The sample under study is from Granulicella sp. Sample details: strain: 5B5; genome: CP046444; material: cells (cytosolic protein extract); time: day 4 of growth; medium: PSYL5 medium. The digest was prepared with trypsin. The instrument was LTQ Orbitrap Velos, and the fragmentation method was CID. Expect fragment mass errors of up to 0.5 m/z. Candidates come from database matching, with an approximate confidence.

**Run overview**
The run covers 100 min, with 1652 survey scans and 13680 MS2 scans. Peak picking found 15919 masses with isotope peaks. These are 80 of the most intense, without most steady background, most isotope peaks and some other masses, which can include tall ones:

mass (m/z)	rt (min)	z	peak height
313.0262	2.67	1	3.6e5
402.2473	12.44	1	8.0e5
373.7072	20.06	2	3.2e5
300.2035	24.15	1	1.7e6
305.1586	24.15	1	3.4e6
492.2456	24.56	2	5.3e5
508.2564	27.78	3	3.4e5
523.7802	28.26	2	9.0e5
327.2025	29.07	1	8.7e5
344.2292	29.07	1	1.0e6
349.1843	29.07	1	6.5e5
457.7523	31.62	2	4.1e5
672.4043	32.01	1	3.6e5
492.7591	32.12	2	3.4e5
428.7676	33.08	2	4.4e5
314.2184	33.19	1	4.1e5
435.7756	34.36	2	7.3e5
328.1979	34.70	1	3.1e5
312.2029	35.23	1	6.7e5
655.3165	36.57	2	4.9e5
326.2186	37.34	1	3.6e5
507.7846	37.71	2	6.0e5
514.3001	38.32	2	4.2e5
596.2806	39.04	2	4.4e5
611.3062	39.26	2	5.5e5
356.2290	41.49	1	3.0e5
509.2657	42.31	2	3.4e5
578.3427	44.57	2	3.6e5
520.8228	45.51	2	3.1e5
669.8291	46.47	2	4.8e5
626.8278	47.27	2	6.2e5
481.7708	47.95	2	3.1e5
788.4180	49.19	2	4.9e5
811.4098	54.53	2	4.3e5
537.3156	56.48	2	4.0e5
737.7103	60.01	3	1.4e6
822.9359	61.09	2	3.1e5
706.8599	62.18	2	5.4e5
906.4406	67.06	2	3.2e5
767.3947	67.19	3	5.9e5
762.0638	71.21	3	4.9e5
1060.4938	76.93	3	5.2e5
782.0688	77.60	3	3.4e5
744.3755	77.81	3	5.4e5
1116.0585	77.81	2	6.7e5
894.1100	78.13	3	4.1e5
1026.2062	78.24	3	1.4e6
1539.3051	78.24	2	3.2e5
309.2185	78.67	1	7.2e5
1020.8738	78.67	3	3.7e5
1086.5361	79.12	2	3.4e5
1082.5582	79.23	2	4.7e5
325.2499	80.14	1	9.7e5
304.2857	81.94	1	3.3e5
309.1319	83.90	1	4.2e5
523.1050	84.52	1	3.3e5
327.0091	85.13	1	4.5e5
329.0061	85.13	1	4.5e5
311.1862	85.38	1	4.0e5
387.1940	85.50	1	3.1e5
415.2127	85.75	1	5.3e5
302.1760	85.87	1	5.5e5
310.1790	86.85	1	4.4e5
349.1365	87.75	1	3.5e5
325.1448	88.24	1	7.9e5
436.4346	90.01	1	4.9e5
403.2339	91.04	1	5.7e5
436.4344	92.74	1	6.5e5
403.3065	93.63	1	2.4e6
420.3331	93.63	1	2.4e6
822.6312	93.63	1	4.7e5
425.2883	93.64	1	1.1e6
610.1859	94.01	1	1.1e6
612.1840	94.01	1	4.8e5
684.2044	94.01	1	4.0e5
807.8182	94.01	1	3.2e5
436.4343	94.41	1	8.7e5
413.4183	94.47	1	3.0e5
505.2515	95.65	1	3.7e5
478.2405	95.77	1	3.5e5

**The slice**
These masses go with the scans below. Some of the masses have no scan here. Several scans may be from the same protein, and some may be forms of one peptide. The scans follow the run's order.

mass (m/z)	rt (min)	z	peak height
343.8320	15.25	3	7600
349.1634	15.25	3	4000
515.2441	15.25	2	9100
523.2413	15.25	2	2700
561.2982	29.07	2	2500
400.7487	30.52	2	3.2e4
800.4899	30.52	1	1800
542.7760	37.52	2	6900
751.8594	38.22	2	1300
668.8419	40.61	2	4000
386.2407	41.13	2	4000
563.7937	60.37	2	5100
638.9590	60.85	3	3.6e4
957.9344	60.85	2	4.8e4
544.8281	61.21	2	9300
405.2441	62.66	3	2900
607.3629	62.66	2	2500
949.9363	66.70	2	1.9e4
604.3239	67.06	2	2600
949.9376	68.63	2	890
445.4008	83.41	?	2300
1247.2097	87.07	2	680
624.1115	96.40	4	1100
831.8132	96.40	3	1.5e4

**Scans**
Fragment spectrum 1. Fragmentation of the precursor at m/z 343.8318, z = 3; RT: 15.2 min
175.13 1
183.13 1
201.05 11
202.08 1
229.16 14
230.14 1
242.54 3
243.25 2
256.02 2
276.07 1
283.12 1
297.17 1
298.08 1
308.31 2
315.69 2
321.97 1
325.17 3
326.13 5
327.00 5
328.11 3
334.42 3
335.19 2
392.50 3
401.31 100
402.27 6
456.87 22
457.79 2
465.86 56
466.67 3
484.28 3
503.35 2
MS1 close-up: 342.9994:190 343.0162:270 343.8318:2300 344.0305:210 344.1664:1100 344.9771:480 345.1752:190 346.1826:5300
Best candidate: VEDAMHATR
Probability correct: 0.99
From: Chaperonin GroEL (groEL, A0A7W8E5M3, Granulicella aggregans)
Fragment annotation:
| m/z | ion |
|---|---|
| 401.31 | y7++ |
| 465.86 | y8++ |
| 456.87 | y8-H2O++ |
| 229.16 | b2 |
| 201.05 | a2 |
| 326.13 | b3-H2O |
| 484.28 | y4 |
| 308.31 | y5++ |

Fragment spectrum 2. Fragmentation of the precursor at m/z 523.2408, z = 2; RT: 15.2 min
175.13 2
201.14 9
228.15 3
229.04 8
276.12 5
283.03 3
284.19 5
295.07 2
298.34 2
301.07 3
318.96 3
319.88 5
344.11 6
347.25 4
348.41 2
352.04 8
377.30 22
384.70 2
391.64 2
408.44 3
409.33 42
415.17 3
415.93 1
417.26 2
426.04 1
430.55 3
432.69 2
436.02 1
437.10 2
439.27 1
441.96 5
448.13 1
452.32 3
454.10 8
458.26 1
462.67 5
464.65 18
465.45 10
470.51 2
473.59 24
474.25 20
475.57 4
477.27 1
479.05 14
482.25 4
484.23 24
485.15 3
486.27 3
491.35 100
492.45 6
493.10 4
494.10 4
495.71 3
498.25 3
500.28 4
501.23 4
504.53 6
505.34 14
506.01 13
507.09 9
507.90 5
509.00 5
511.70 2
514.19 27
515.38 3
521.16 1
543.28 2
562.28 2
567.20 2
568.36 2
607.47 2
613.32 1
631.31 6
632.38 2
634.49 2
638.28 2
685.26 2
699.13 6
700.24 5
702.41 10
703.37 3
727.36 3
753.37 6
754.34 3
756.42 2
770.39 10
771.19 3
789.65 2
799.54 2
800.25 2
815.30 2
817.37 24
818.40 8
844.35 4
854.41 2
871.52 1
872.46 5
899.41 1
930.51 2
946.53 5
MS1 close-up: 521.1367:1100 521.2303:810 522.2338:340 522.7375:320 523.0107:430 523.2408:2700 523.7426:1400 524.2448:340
Relative to scan 1, the neutral mass is about 15.99 Da heavier. The peaks in common include that scan's b2 and y4. Moved by the same mass, divided by the ion's charge: scan 1's y7++ to 409.33, y8++ to 473.59.
Best candidate: VEDAM[Oxidation]HATR
Probability correct: 0.98
From: Chaperonin GroEL (groEL, A0A7W8E5M3, Granulicella aggregans)
Fragment annotation:
| m/z | ion |
|---|---|
| 409.33 | y7++ |
| 514.19 | precursor-H2O++ |
| 473.59 | y8++ |
| 817.37 | y7 |
| 484.23 | y4 |
| 464.65 | y8-H2O++ |
| 770.39 | b7 |
| 702.41 | y6 |
| 201.14 | a2 |
| 818.40 | y7 isotope |
| 229.04 | b2 |
| 631.31 | y5 |
| 344.11 | b3 |
| 276.12 | y2 |
| 347.25 | y3 |
| 415.17 | b4 |
| 771.19 | b7 isotope |
| 485.15 | y4 isotope |
| 703.37 | y6 isotope |
| 632.38 | y5 isotope |

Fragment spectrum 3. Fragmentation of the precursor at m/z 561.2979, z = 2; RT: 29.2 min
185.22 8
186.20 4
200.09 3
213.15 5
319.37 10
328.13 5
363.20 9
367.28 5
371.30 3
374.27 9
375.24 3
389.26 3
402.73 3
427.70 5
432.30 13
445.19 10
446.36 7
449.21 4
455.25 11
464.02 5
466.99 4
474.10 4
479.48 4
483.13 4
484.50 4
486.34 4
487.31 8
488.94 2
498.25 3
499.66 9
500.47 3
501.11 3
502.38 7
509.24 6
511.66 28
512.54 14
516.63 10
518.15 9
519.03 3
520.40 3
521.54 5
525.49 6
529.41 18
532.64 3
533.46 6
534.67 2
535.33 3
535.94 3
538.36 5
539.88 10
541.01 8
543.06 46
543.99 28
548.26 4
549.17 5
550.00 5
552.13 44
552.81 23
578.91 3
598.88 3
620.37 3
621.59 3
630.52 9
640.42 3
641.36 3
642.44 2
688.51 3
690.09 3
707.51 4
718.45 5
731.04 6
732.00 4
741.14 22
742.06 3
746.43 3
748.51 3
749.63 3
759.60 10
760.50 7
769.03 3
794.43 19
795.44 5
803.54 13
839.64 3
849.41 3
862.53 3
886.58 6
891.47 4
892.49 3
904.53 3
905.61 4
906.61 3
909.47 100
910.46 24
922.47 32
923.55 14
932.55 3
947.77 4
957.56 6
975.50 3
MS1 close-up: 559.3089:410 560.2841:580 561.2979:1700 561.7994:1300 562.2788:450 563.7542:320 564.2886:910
Best candidate: VLDSM[Oxidation]QLTAK
Probability correct: 0.99
From: Thioredoxin peroxidase (GRAN_0927, A0A4Q0T2Z4, Granulicella sibirica)
Fragment annotation:
| m/z | ion |
|---|---|
| 909.47 | y8 |
| 552.13 | precursor-H2O++ |
| 910.46 | y8 isotope |
| 794.43 | y7 |
| 432.30 | y4 |
| 803.54 | b7 |
| 455.25 | y8++ |
| 319.37 | y3 |
| 185.22 | a2 |
| 957.56 | b9-H2O |
| 213.15 | b2 |
| 328.13 | b3 |
| 795.44 | y7 isotope |
| 891.47 | y8-H2O |
| 904.53 | b8 |
| 975.50 | b9 |

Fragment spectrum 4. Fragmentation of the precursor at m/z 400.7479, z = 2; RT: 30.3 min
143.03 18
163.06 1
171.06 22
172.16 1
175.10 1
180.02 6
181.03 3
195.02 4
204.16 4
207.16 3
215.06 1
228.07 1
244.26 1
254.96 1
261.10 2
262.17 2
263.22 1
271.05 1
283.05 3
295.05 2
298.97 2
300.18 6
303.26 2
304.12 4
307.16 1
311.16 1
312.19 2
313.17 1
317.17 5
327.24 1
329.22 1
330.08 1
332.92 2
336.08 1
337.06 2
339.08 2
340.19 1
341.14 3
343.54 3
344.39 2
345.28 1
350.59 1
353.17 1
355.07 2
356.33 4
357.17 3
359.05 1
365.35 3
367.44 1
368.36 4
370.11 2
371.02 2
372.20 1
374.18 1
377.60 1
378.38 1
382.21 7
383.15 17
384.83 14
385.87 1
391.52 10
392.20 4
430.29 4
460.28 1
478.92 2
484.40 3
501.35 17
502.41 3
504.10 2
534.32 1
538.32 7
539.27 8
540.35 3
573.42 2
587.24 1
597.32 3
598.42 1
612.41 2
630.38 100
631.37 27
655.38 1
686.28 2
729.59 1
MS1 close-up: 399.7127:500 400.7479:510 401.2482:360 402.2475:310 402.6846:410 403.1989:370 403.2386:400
Best candidate: AVEAIIGK
Probability correct: 0.99
From: Chaperonin GroEL (groEL, A0A7W8E5M3, Granulicella aggregans)
Fragment annotation:
| m/z | ion |
|---|---|
| 630.38 | y6 |
| 631.37 | y6 isotope |
| 171.06 | b2 |
| 143.03 | a2 |
| 501.35 | y5 |
| 391.52 | precursor-H2O++ |
| 317.17 | y3 |
| 204.16 | y2 |
| 430.29 | y4 |
| 597.32 | b6 |
| 365.35 | y7++ |
| 502.41 | y5 isotope |
| 598.42 | b6 isotope |

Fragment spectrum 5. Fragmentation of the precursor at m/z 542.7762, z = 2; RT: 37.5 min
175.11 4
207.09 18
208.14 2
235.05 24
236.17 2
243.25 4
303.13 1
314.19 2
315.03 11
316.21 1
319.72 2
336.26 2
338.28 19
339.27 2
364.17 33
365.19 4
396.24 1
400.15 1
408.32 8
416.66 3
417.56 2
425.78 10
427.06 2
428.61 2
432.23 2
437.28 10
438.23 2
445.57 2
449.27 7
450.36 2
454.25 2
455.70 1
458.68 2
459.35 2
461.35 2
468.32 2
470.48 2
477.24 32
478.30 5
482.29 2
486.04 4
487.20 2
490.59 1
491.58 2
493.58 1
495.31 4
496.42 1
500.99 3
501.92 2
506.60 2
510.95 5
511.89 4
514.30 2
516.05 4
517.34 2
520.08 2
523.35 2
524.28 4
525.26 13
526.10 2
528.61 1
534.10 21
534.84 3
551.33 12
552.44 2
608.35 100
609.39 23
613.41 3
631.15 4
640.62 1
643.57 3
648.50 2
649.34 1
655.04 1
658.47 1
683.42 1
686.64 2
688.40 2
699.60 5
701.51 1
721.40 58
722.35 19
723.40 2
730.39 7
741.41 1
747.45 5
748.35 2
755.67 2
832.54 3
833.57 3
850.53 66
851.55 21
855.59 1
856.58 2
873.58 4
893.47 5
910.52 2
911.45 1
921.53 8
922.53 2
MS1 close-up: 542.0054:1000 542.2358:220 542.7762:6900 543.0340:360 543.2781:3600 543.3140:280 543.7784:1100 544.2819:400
Best candidate: YAELGNVYR
Probability correct: 0.99
From: Threonine--tRNA ligase (thrS, A0A7W8E3E3, Granulicella aggregans)
Fragment annotation:
| m/z | ion |
|---|---|
| 608.35 | y5 |
| 850.53 | y7 |
| 721.40 | y6 |
| 364.17 | b3 |
| 477.24 | b4 |
| 235.05 | b2 |
| 609.39 | y5 isotope |
| 851.55 | y7 isotope |
| 722.35 | y6 isotope |
| 338.28 | y2 |
| 207.09 | a2 |
| 551.33 | y4 |
| 437.28 | y3 |
| 425.78 | y7++ |
| 921.53 | y8 |
| 449.27 | a4 |
| 730.39 | b7-NH3 |
| 893.47 | b8-NH3 |
| 478.30 | b4 isotope |
| 747.45 | b7 |
| 365.19 | b3 isotope |
| 175.11 | y1 |
| 832.54 | y7-H2O |
| 922.53 | y8 isotope |
| 336.26 | a3 |
| 438.23 | y3 isotope |
| 552.44 | y4 isotope |
| 748.35 | b7 isotope |

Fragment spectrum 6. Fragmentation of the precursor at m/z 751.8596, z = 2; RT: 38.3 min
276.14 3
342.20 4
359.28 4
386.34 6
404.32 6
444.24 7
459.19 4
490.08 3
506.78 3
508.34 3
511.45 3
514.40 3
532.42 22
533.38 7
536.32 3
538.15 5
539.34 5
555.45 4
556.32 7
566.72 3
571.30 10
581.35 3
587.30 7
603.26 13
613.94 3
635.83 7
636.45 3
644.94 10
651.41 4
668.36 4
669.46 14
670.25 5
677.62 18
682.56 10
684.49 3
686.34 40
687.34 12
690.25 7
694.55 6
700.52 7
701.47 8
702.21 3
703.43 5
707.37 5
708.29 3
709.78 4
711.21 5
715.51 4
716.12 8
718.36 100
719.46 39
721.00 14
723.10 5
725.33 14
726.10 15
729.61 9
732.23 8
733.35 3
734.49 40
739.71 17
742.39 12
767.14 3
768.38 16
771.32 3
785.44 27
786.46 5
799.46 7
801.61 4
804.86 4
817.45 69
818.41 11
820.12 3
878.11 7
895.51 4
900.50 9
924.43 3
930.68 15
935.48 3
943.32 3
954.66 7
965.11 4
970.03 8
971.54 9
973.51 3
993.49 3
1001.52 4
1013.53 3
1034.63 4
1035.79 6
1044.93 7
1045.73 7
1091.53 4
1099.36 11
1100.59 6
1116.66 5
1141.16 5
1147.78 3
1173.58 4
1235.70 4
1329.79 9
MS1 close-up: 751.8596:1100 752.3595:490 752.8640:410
Best candidate: DVDENLVDAQQTR
Probability correct: 0.99
From: DNA topoisomerase 1 (topA, A0A4Q0SZS7, Granulicella sibirica)
Fragment annotation:
| m/z | ion |
|---|---|
| 718.36 | y6 |
| 817.45 | y7 |
| 686.34 | b6 |
| 719.46 | y6 isotope |
| 785.44 | b7 |
| 532.42 | y4 |
| 768.38 | b7-NH3 |
| 930.68 | y8 |
| 603.26 | y5 |
| 687.34 | b6 isotope |
| 1099.36 | b10 |
| 818.41 | y7 isotope |
| 644.94 | y11++ |
| 971.54 | b9 |
| 900.50 | b8 |
| 701.47 | y6-NH3 |
| 799.46 | y7-H2O |
| 533.38 | y4 isotope |
| 556.32 | b5-NH3 |
| 386.34 | y3-H2O |
| 404.32 | y3 |
| 786.46 | b7 isotope |
| 459.19 | b4 |
| 668.36 | b6-H2O |
| 1173.58 | y10 |
| 276.14 | y2 |

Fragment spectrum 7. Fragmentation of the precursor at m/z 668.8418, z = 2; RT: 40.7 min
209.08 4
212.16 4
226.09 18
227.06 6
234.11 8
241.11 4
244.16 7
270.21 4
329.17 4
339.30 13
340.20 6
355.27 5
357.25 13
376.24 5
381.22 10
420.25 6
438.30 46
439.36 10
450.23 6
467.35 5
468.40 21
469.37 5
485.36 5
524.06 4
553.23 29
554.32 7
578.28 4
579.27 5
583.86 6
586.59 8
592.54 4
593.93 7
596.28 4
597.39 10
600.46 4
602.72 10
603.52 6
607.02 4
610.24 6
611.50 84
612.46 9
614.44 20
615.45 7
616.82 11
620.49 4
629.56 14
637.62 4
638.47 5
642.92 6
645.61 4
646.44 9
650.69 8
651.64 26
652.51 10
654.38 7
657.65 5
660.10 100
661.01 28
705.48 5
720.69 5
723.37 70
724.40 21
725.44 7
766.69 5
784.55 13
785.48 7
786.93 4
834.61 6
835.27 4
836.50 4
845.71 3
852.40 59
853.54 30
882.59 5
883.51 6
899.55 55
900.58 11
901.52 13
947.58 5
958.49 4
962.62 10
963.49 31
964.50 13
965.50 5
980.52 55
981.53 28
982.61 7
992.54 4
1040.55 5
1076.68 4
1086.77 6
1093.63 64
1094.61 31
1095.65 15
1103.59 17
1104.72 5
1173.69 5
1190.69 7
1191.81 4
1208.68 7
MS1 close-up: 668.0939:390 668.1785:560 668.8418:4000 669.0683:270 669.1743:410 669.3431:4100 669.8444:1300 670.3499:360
Best candidate: DKLQEGIDGFSK
Probability correct: 0.99
From: Transaldolase (tal, A0A7W7ZBS0, Granulicella aggregans)
Fragment annotation:
| m/z | ion |
|---|---|
| 660.10 | precursor-H2O++ |
| 611.50 | y11++ |
| 723.37 | y7 |
| 1093.63 | y10 |
| 852.40 | y8 |
| 980.52 | y9 |
| 899.55 | b8 |
| 438.30 | y4 |
| 963.49 | y9-NH3 |
| 1094.61 | y10 isotope |
| 853.54 | y8 isotope |
| 553.23 | y5 |
| 981.53 | y9 isotope |
| 468.40 | b4-NH3 |
| 724.40 | y7 isotope |
| 614.44 | b5 |
| 226.09 | b2-H2O |
| 1103.59 | b10 |
| 339.30 | b3-H2O |
| 784.55 | b7 |
| 357.25 | b3 |
| 964.50 | y9-NH3 isotope |
| 900.58 | b8 isotope |
| 381.22 | y3 |
| 597.39 | b5-NH3 |
| 439.36 | y4 isotope |
| 234.11 | y2 |
| 615.45 | b5 isotope |
| 554.32 | y5 isotope |
| 1190.69 | b11 |
| 244.16 | b2 |
| 785.48 | b7 isotope |
| 654.38 | b6-NH3 |
| 420.25 | y4-H2O |
| 485.36 | b4 |
| 467.35 | b4-H2O |
| 1173.69 | b11-NH3 |
| 469.37 | b4-NH3 isotope |
| 705.48 | y7-H2O |
| 1104.72 | b10 isotope |
| 1191.81 | b11 isotope |
| 1076.68 | y10-NH3 |
| 596.28 | b5-H2O |

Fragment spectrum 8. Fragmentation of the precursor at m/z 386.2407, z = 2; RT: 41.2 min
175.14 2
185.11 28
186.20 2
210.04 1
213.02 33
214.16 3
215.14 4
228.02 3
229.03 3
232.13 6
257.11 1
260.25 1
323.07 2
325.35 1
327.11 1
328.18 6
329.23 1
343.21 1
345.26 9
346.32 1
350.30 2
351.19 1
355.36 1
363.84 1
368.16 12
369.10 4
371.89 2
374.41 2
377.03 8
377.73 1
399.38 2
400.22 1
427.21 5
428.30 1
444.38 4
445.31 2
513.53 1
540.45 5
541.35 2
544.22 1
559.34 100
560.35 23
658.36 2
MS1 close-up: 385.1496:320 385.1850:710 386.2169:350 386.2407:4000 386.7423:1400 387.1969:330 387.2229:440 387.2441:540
Best candidate: LVDVLGR
Probability correct: 0.99
From: Threonine--tRNA ligase (thrS, A0A7W8E3E3, Granulicella aggregans)
Fragment annotation:
| m/z | ion |
|---|---|
| 559.34 | y5 |
| 213.02 | b2 |
| 185.11 | a2 |
| 560.35 | y5 isotope |
| 345.26 | y3 |
| 232.13 | y2 |
| 540.45 | b5 |
| 444.38 | y4 |
| 215.14 | y2-NH3 |
| 658.36 | y6 |
| 175.14 | y1 |
| 445.31 | y4 isotope |

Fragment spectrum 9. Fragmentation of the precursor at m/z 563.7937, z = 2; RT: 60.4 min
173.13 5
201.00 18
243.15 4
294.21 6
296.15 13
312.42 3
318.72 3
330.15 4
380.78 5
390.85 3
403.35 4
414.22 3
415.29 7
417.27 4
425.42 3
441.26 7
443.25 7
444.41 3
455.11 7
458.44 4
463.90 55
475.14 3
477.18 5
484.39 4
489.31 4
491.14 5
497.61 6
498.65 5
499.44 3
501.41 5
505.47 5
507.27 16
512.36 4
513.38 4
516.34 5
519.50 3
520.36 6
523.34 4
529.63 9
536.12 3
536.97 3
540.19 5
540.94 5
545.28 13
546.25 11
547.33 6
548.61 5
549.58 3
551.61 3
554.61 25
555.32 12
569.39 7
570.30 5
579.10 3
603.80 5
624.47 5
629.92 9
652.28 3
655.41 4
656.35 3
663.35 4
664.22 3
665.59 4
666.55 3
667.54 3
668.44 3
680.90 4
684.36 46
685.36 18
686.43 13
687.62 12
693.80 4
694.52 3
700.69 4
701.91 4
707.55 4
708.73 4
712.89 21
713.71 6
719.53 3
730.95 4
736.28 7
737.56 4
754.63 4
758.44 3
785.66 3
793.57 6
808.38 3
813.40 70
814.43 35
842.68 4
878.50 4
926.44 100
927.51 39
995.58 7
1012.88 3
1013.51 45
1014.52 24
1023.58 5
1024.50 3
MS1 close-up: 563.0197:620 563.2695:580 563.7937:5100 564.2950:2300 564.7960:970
Best candidate: ISIEDGAFFK
Probability correct: 0.99
From: Cytoskeletal protein CcmA (Bactofilin family) (HDF16_003253, A0A7W7ZEQ6, Granulicella aggregans)
Fragment annotation:
| m/z | ion |
|---|---|
| 926.44 | y8 |
| 813.40 | y7 |
| 463.90 | y8++ |
| 684.36 | y6 |
| 1013.51 | y9 |
| 927.51 | y8 isotope |
| 814.43 | y7 isotope |
| 554.61 | precursor-H2O++ |
| 1014.52 | y9 isotope |
| 201.00 | b2 |
| 685.36 | y6 isotope |
| 507.27 | y9++ |
| 296.15 | b3-H2O |
| 569.39 | y5 |
| 441.26 | y3 |
| 443.25 | b4 |
| 415.29 | a4 |
| 294.21 | y2 |
| 173.13 | a2 |
| 512.36 | y4 |

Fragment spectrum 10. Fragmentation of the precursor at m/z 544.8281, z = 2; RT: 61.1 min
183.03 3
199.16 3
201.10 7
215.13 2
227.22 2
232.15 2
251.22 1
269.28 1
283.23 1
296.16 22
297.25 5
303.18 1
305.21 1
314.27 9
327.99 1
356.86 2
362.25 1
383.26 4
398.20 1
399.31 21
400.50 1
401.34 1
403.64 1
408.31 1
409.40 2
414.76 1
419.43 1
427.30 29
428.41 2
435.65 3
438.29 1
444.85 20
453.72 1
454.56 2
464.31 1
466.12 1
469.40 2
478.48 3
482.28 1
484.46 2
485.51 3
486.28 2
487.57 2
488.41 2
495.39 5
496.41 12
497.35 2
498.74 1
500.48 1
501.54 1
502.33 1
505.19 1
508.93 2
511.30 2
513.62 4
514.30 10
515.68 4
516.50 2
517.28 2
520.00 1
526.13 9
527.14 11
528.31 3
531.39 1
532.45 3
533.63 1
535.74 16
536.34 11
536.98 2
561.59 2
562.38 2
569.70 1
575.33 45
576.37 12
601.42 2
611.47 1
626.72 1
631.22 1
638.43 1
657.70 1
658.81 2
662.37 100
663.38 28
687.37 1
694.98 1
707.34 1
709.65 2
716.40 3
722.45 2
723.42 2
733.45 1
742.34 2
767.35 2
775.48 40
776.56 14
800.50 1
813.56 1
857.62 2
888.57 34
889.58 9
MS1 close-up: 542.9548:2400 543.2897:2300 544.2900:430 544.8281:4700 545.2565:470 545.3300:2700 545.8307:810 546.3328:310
Best candidate: VTLISPFVGR
Probability correct: 0.99
From: Transaldolase (tal, A0A7W7ZBS0, Granulicella aggregans)
Fragment annotation:
| m/z | ion |
|---|---|
| 662.37 | y6 |
| 575.33 | y5 |
| 775.48 | y7 |
| 888.57 | y8 |
| 427.30 | b4 |
| 663.38 | y6 isotope |
| 296.16 | b3-H2O |
| 399.31 | a4 |
| 444.85 | y8++ |
| 535.74 | precursor-H2O++ |
| 776.56 | y7 isotope |
| 576.37 | y5 isotope |
| 496.41 | b5-H2O |
| 514.30 | b5 |
| 889.58 | y8 isotope |
| 314.27 | b3 |
| 201.10 | b2 |
| 495.39 | y9++ |
| 183.03 | b2-H2O |
| 478.48 | y4 |
| 428.41 | b4 isotope |

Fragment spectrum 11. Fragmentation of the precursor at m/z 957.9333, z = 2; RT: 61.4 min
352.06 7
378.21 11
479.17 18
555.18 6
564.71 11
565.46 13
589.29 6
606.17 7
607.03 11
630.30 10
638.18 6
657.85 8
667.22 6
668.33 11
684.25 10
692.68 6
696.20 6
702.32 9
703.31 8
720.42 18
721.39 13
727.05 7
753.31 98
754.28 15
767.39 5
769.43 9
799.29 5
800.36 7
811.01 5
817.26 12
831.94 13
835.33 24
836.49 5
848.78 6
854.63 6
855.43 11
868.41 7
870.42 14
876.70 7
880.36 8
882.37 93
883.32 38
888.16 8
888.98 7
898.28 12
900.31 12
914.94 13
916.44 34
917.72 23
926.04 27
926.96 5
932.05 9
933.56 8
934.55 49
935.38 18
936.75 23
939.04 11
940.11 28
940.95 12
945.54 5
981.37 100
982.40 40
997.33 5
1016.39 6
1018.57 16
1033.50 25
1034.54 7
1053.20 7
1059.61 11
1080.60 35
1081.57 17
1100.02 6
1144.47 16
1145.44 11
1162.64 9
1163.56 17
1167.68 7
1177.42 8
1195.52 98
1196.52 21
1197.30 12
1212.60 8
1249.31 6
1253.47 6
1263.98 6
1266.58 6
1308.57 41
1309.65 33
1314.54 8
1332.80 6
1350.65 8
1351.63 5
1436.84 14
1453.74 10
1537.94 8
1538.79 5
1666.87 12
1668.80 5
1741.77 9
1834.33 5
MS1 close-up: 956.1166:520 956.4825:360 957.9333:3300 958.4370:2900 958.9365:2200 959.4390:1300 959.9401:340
Best candidate: TM[Oxidation]ETQLDVVEGMQFDR
Probability correct: 0.99
From: Chaperonin GroEL (groEL, A0A7W8E5M3, Granulicella aggregans)
Fragment annotation:
| m/z | ion |
|---|---|
| 981.37 | y8 |
| 753.31 | y6 |
| 1195.52 | y10 |
| 882.37 | y7 |
| 934.55 | b8 |
| 1308.57 | y11 |
| 982.40 | y8 isotope |
| 883.32 | y7 isotope |
| 1080.60 | y9 |
| 916.44 | b8-H2O |
| 1309.65 | y11 isotope |
| 1033.50 | b9 |
| 835.33 | b7 |
| 1196.52 | y10 isotope |
| 935.38 | b8 isotope |
| 720.42 | b6 |
| 479.17 | b4 |
| 1081.57 | y9 isotope |
| 1144.47 | b10-H2O |
| 754.28 | y6 isotope |
| 1666.87 | y14 |
| 817.26 | b7-H2O |
| 1145.44 | b10-H2O isotope |
| 378.21 | b3 |
| 1162.64 | b10 |
| 702.32 | b6-H2O |
| 769.43 | y13++ |
| 1350.65 | b12 |
| 1177.42 | y10-H2O |
| 1034.54 | b9 isotope |
| 1016.39 | b9-NH3 |
| 696.20 | y5 |
| 1351.63 | b12 isotope |
| 836.49 | b7 isotope |

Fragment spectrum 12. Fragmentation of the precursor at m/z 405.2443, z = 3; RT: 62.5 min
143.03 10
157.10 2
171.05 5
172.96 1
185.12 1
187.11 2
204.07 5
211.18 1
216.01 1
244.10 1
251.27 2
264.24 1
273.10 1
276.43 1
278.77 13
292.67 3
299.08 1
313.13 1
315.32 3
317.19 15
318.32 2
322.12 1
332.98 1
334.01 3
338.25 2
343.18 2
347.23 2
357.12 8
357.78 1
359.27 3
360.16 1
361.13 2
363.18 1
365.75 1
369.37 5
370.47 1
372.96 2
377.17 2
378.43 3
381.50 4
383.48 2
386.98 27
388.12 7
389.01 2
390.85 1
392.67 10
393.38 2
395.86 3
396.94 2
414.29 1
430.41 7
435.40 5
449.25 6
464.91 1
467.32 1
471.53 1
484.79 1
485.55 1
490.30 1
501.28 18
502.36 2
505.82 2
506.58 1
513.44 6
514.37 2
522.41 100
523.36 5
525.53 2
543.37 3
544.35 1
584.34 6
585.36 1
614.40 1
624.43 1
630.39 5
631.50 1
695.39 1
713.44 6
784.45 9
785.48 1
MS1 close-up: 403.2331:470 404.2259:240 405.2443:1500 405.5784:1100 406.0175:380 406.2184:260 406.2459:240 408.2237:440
Against scan 4, the neutral mass is about 413.23 Da heavier. Shared peaks include scan 4's y2, y3, y4, y5 and y6. Moved by the same mass: scan 4's b2 to 584.34 (b6 here).
Best candidate: GIDKAVEAIIGK
Probability correct: 0.99
From: Chaperonin GroEL (groEL, A0A7W8E5M3, Granulicella aggregans)
Fragment annotation:
| m/z | ion |
|---|---|
| 522.41 | y10++ |
| 501.28 | y5 |
| 317.19 | y3 |
| 392.67 | b8++ |
| 143.03 | a2 |
| 784.45 | b8 |
| 357.12 | b7++ |
| 430.41 | y4 |
| 584.34 | b6 |
| 713.44 | b7 |
| 449.25 | b9++ |
| 171.05 | b2 |
| 204.07 | y2 |
| 630.39 | y6 |
| 292.67 | b6++ |
| 505.82 | b10++ |
| 502.36 | y5 isotope |
| 631.50 | y6 isotope |
| 585.36 | b6 isotope |
| 785.48 | b8 isotope |

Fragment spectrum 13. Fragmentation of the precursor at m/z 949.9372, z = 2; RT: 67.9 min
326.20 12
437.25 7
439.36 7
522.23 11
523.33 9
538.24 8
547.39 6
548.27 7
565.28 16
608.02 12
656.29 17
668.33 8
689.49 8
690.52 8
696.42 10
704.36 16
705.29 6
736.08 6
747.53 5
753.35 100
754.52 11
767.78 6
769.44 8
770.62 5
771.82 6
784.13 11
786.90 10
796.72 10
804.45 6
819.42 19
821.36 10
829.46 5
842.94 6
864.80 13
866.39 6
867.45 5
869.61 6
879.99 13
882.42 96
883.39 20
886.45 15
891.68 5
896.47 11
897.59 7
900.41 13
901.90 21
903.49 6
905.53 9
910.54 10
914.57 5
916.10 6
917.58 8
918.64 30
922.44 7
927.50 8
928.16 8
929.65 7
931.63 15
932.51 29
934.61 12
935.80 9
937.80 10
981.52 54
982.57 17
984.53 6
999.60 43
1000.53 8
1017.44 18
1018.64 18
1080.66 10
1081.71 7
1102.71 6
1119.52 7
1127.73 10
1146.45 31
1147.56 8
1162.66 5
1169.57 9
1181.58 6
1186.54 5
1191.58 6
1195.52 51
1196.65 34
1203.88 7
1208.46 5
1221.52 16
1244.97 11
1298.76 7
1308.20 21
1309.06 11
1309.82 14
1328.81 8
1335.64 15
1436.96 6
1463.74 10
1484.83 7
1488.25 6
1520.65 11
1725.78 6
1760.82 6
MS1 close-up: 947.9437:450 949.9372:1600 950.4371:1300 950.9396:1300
Compared with scan 11, this peptide measures about 15.99 Da lighter. Recurring here: that scan's y5, y6, y7, y8, y9, y10 and y13++. Shifted by that mass: that scan's b6 to 704.36, b7 to 819.42, b8 to 918.64, b9 to 1017.44, b10 to 1146.45.
Best candidate: TMETQLDVVEGMQFDR
Probability correct: 0.99
From: Chaperonin GroEL (groEL, A0A7W8E5M3, Granulicella aggregans)
Fragment annotation:
| m/z | ion |
|---|---|
| 753.35 | y6 |
| 882.42 | y7 |
| 981.52 | y8 |
| 1195.52 | y10 |
| 999.60 | b9-H2O |
| 1196.65 | y10 isotope |
| 1146.45 | b10 |
| 918.64 | b8 |
| 883.39 | y7 isotope |
| 819.42 | b7 |
| 1017.44 | b9 |
| 982.57 | y8 isotope |
| 565.28 | y4 |
| 704.36 | b6 |
| 900.41 | b8-H2O |
| 754.52 | y6 isotope |
| 1520.65 | y13-NH3 |
| 696.42 | y5 |
| 1080.66 | y9 |
| 769.44 | y13++ |
| 1147.56 | b10 isotope |
| 437.25 | y3 |
| 548.27 | y4-NH3 |
| 1081.71 | y9 isotope |
| 705.29 | b6 isotope |
| 547.39 | y4-H2O |
| 1186.54 | b11-NH3 |

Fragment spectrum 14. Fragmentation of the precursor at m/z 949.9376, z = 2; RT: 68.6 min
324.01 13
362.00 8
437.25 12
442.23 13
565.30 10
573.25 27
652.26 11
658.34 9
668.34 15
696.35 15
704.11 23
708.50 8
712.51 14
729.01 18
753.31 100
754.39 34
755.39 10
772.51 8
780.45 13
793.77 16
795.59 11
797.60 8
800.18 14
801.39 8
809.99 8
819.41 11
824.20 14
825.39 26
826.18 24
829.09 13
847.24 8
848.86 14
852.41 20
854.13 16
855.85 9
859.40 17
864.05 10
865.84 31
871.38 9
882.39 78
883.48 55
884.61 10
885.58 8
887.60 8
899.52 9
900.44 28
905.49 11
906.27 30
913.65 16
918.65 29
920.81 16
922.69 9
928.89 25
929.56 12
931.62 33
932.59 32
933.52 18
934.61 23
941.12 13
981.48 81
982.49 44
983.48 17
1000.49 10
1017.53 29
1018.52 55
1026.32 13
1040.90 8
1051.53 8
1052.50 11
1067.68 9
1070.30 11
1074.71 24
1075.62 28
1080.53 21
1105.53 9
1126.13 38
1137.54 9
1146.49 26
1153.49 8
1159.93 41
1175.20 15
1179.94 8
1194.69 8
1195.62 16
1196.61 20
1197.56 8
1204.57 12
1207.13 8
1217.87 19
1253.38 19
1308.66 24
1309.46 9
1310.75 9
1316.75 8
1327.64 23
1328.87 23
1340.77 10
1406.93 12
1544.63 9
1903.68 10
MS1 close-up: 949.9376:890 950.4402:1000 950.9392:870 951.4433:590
Same precursor as scan 13. Shared peaks include that scan's y3, y4, y5, y6, y7, y8, y9 and y10.
Best candidate: TMETQLDVVEGMQFDR
Probability correct: 0.99
From: Chaperonin GroEL (groEL, A0A7W8E5M3, Granulicella aggregans)
Fragment annotation:
| m/z | ion |
|---|---|
| 753.31 | y6 |
| 981.48 | y8 |
| 882.39 | y7 |
| 883.48 | y7 isotope |
| 982.49 | y8 isotope |
| 754.39 | y6 isotope |
| 1017.53 | b9 |
| 900.44 | b8-H2O |
| 573.25 | b5-H2O |
| 1146.49 | b10 |
| 1308.66 | y11 |
| 1080.53 | y9 |
| 1195.62 | y10 |
| 696.35 | y5 |
| 941.12 | precursor-H2O++ |
| 437.25 | y3 |
| 819.41 | b7 |
| 565.30 | y4 |
| 1000.49 | b9-NH3 |
| 899.52 | y15++ |
| 1309.46 | y11 isotope |
| 362.00 | b3 |

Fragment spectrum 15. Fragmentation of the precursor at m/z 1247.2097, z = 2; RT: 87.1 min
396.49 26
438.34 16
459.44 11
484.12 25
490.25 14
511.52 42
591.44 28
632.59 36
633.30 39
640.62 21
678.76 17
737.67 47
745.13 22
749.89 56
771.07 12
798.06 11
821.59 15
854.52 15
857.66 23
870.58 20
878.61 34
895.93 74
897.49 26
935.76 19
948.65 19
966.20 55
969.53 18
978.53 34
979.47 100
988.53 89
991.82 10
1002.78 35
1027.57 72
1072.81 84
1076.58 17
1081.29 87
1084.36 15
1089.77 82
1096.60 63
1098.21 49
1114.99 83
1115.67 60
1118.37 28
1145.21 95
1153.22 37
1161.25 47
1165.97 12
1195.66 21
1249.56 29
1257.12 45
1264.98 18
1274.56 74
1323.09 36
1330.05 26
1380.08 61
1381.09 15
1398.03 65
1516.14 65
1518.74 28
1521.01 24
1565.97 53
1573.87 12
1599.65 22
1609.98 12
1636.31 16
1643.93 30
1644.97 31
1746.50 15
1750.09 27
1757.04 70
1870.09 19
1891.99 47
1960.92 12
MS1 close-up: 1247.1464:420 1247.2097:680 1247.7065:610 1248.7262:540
Best candidate: TAKPLIIIAEDVDGEALATLVVNK
Probability correct: 0.99
From: a variant or close relative of Chaperonin GroEL (groEL, A0A7W8E5M3, Granulicella aggregans)
Fragment annotation:
| m/z | ion |
|---|---|
| 1114.99 | y11 |
| 1757.04 | y17 |
| 1380.08 | b13 |
| 1565.97 | b15 |
| 737.67 | b7 |
| 1161.25 | y22++ |
| 511.52 | b5 |
| 1644.97 | y16 isotope |
| 1643.93 | y16 |
| 1750.09 | b17 |
| 857.66 | y8 |
| 1870.09 | y18 |
| 935.76 | y18++ |
| 1264.98 | b12 |
| 1381.09 | b13 isotope |
| 1165.97 | b11 |
| 459.44 | y4 |

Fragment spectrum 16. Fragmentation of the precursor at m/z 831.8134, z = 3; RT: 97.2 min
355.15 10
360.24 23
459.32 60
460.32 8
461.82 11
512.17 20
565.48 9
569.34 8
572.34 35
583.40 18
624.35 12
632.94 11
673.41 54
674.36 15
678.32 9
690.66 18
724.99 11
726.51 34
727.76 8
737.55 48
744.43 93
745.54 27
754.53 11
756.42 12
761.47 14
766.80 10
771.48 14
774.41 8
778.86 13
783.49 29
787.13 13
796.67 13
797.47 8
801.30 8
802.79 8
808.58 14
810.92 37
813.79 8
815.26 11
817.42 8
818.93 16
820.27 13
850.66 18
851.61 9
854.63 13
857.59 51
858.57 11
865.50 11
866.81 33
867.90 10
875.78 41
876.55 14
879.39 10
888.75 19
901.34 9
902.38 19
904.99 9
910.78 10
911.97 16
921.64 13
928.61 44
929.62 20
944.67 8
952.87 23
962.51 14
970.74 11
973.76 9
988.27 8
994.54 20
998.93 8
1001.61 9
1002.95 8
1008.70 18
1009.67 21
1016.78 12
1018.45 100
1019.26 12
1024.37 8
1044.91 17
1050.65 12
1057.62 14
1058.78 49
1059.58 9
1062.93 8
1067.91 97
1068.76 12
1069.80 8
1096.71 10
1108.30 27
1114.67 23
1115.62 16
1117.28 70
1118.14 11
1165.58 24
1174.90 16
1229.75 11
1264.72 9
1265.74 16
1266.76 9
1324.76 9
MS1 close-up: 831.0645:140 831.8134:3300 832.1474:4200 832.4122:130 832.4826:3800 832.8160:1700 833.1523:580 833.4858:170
The same neutral mass as scan 15, at another charge, but 10 min later. Recurring here: that scan's b7, b12, y4, y8 and y11.
Best candidate: TAKPLIIIAEDVDGEALATLVVNK
Probability correct: 0.99
From: a variant or close relative of Chaperonin GroEL (groEL, A0A7W8E5M3, Granulicella aggregans)
Fragment annotation:
| m/z | ion |
|---|---|
| 1018.45 | b20++ |
| 1067.91 | b21++ |
| 744.43 | y7 |
| 1117.28 | b22++ |
| 459.32 | y4 |
| 673.41 | y6 |
| 857.59 | y8 |
| 1058.78 | b21-H2O++ |
| 737.55 | b7 |
| 928.61 | y9 |
| 875.78 | b17++ |
| 572.34 | y5 |
| 726.51 | y7-H2O |
| 783.49 | b15++ |
| 745.54 | y7 isotope |
| 1114.67 | y11 |
| 360.24 | y3 |
| 929.62 | y9 isotope |
| 690.66 | b13++ |
| 583.40 | b11++ |
| 850.66 | b8 |
| 1115.62 | y11 isotope |
| 818.93 | b16++ |
| 674.36 | y6 isotope |
| 1057.62 | y10 |
| 921.64 | b9 |
| 787.13 | y15++ |
| 1050.65 | b10 |
| 858.57 | y8 isotope |
| 1229.75 | y12 |
| 632.94 | b12++ |
| 1264.72 | b12 |
| 851.61 | b8 isotope |
| 460.32 | y4 isotope |

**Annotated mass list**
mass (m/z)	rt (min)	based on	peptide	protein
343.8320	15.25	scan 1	VEDAMHATR	groEL
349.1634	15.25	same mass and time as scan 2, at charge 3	VEDAM[Oxidation]HATR	groEL
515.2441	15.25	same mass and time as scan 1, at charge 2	VEDAMHATR	groEL
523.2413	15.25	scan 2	VEDAM[Oxidation]HATR	groEL
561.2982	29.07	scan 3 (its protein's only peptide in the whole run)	VLDSM[Oxidation]QLTAK	Thioredoxin peroxidase (A0A4Q0T2Z4) (rests on one peptide)
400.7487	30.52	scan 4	AVEAIIGK	groEL
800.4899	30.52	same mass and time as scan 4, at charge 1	AVEAIIGK	groEL
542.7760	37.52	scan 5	YAELGNVYR	thrS
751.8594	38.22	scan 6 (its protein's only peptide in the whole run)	DVDENLVDAQQTR	topA (rests on one peptide)
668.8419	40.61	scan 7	DKLQEGIDGFSK	tal
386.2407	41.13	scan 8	LVDVLGR	thrS
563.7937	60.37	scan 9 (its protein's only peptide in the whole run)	ISIEDGAFFK	Cytoskeletal protein CcmA (Bactofilin family) (A0A7W7ZEQ6) (rests on one peptide)
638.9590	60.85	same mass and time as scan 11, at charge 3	TM[Oxidation]ETQLDVVEGMQFDR	groEL
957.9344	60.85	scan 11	TM[Oxidation]ETQLDVVEGMQFDR	groEL
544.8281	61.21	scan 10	VTLISPFVGR	tal
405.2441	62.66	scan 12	GIDKAVEAIIGK	groEL
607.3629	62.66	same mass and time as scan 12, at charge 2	GIDKAVEAIIGK	groEL
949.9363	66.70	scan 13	TMETQLDVVEGMQFDR	groEL
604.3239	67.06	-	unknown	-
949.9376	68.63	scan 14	TMETQLDVVEGMQFDR	groEL
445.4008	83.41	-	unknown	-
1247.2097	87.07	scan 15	TAKPLIIIAEDVDGEALATLVVNK	a variant or close relative of groEL
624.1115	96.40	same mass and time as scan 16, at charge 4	TAKPLIIIAEDVDGEALATLVVNK	a variant or close relative of groEL
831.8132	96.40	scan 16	TAKPLIIIAEDVDGEALATLVVNK	a variant or close relative of groEL

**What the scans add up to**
- Scans 1, 2, 4, 11, 12, 13, 14, 15 and 16: 5 peptides of Chaperonin GroEL (groEL, A0A7W8E5M3, Granulicella aggregans) or of its close relatives.
- Scans 5 and 8: 2 peptides of Threonine--tRNA ligase (thrS, A0A7W8E3E3, Granulicella aggregans). These scans cover residues 395-403 and 514-520 of its 684 residues.
- Scans 7 and 10: 2 peptides of Transaldolase (tal, A0A7W7ZBS0, Granulicella aggregans). These scans cover residues 175-184 and 297-308 of its 330 residues.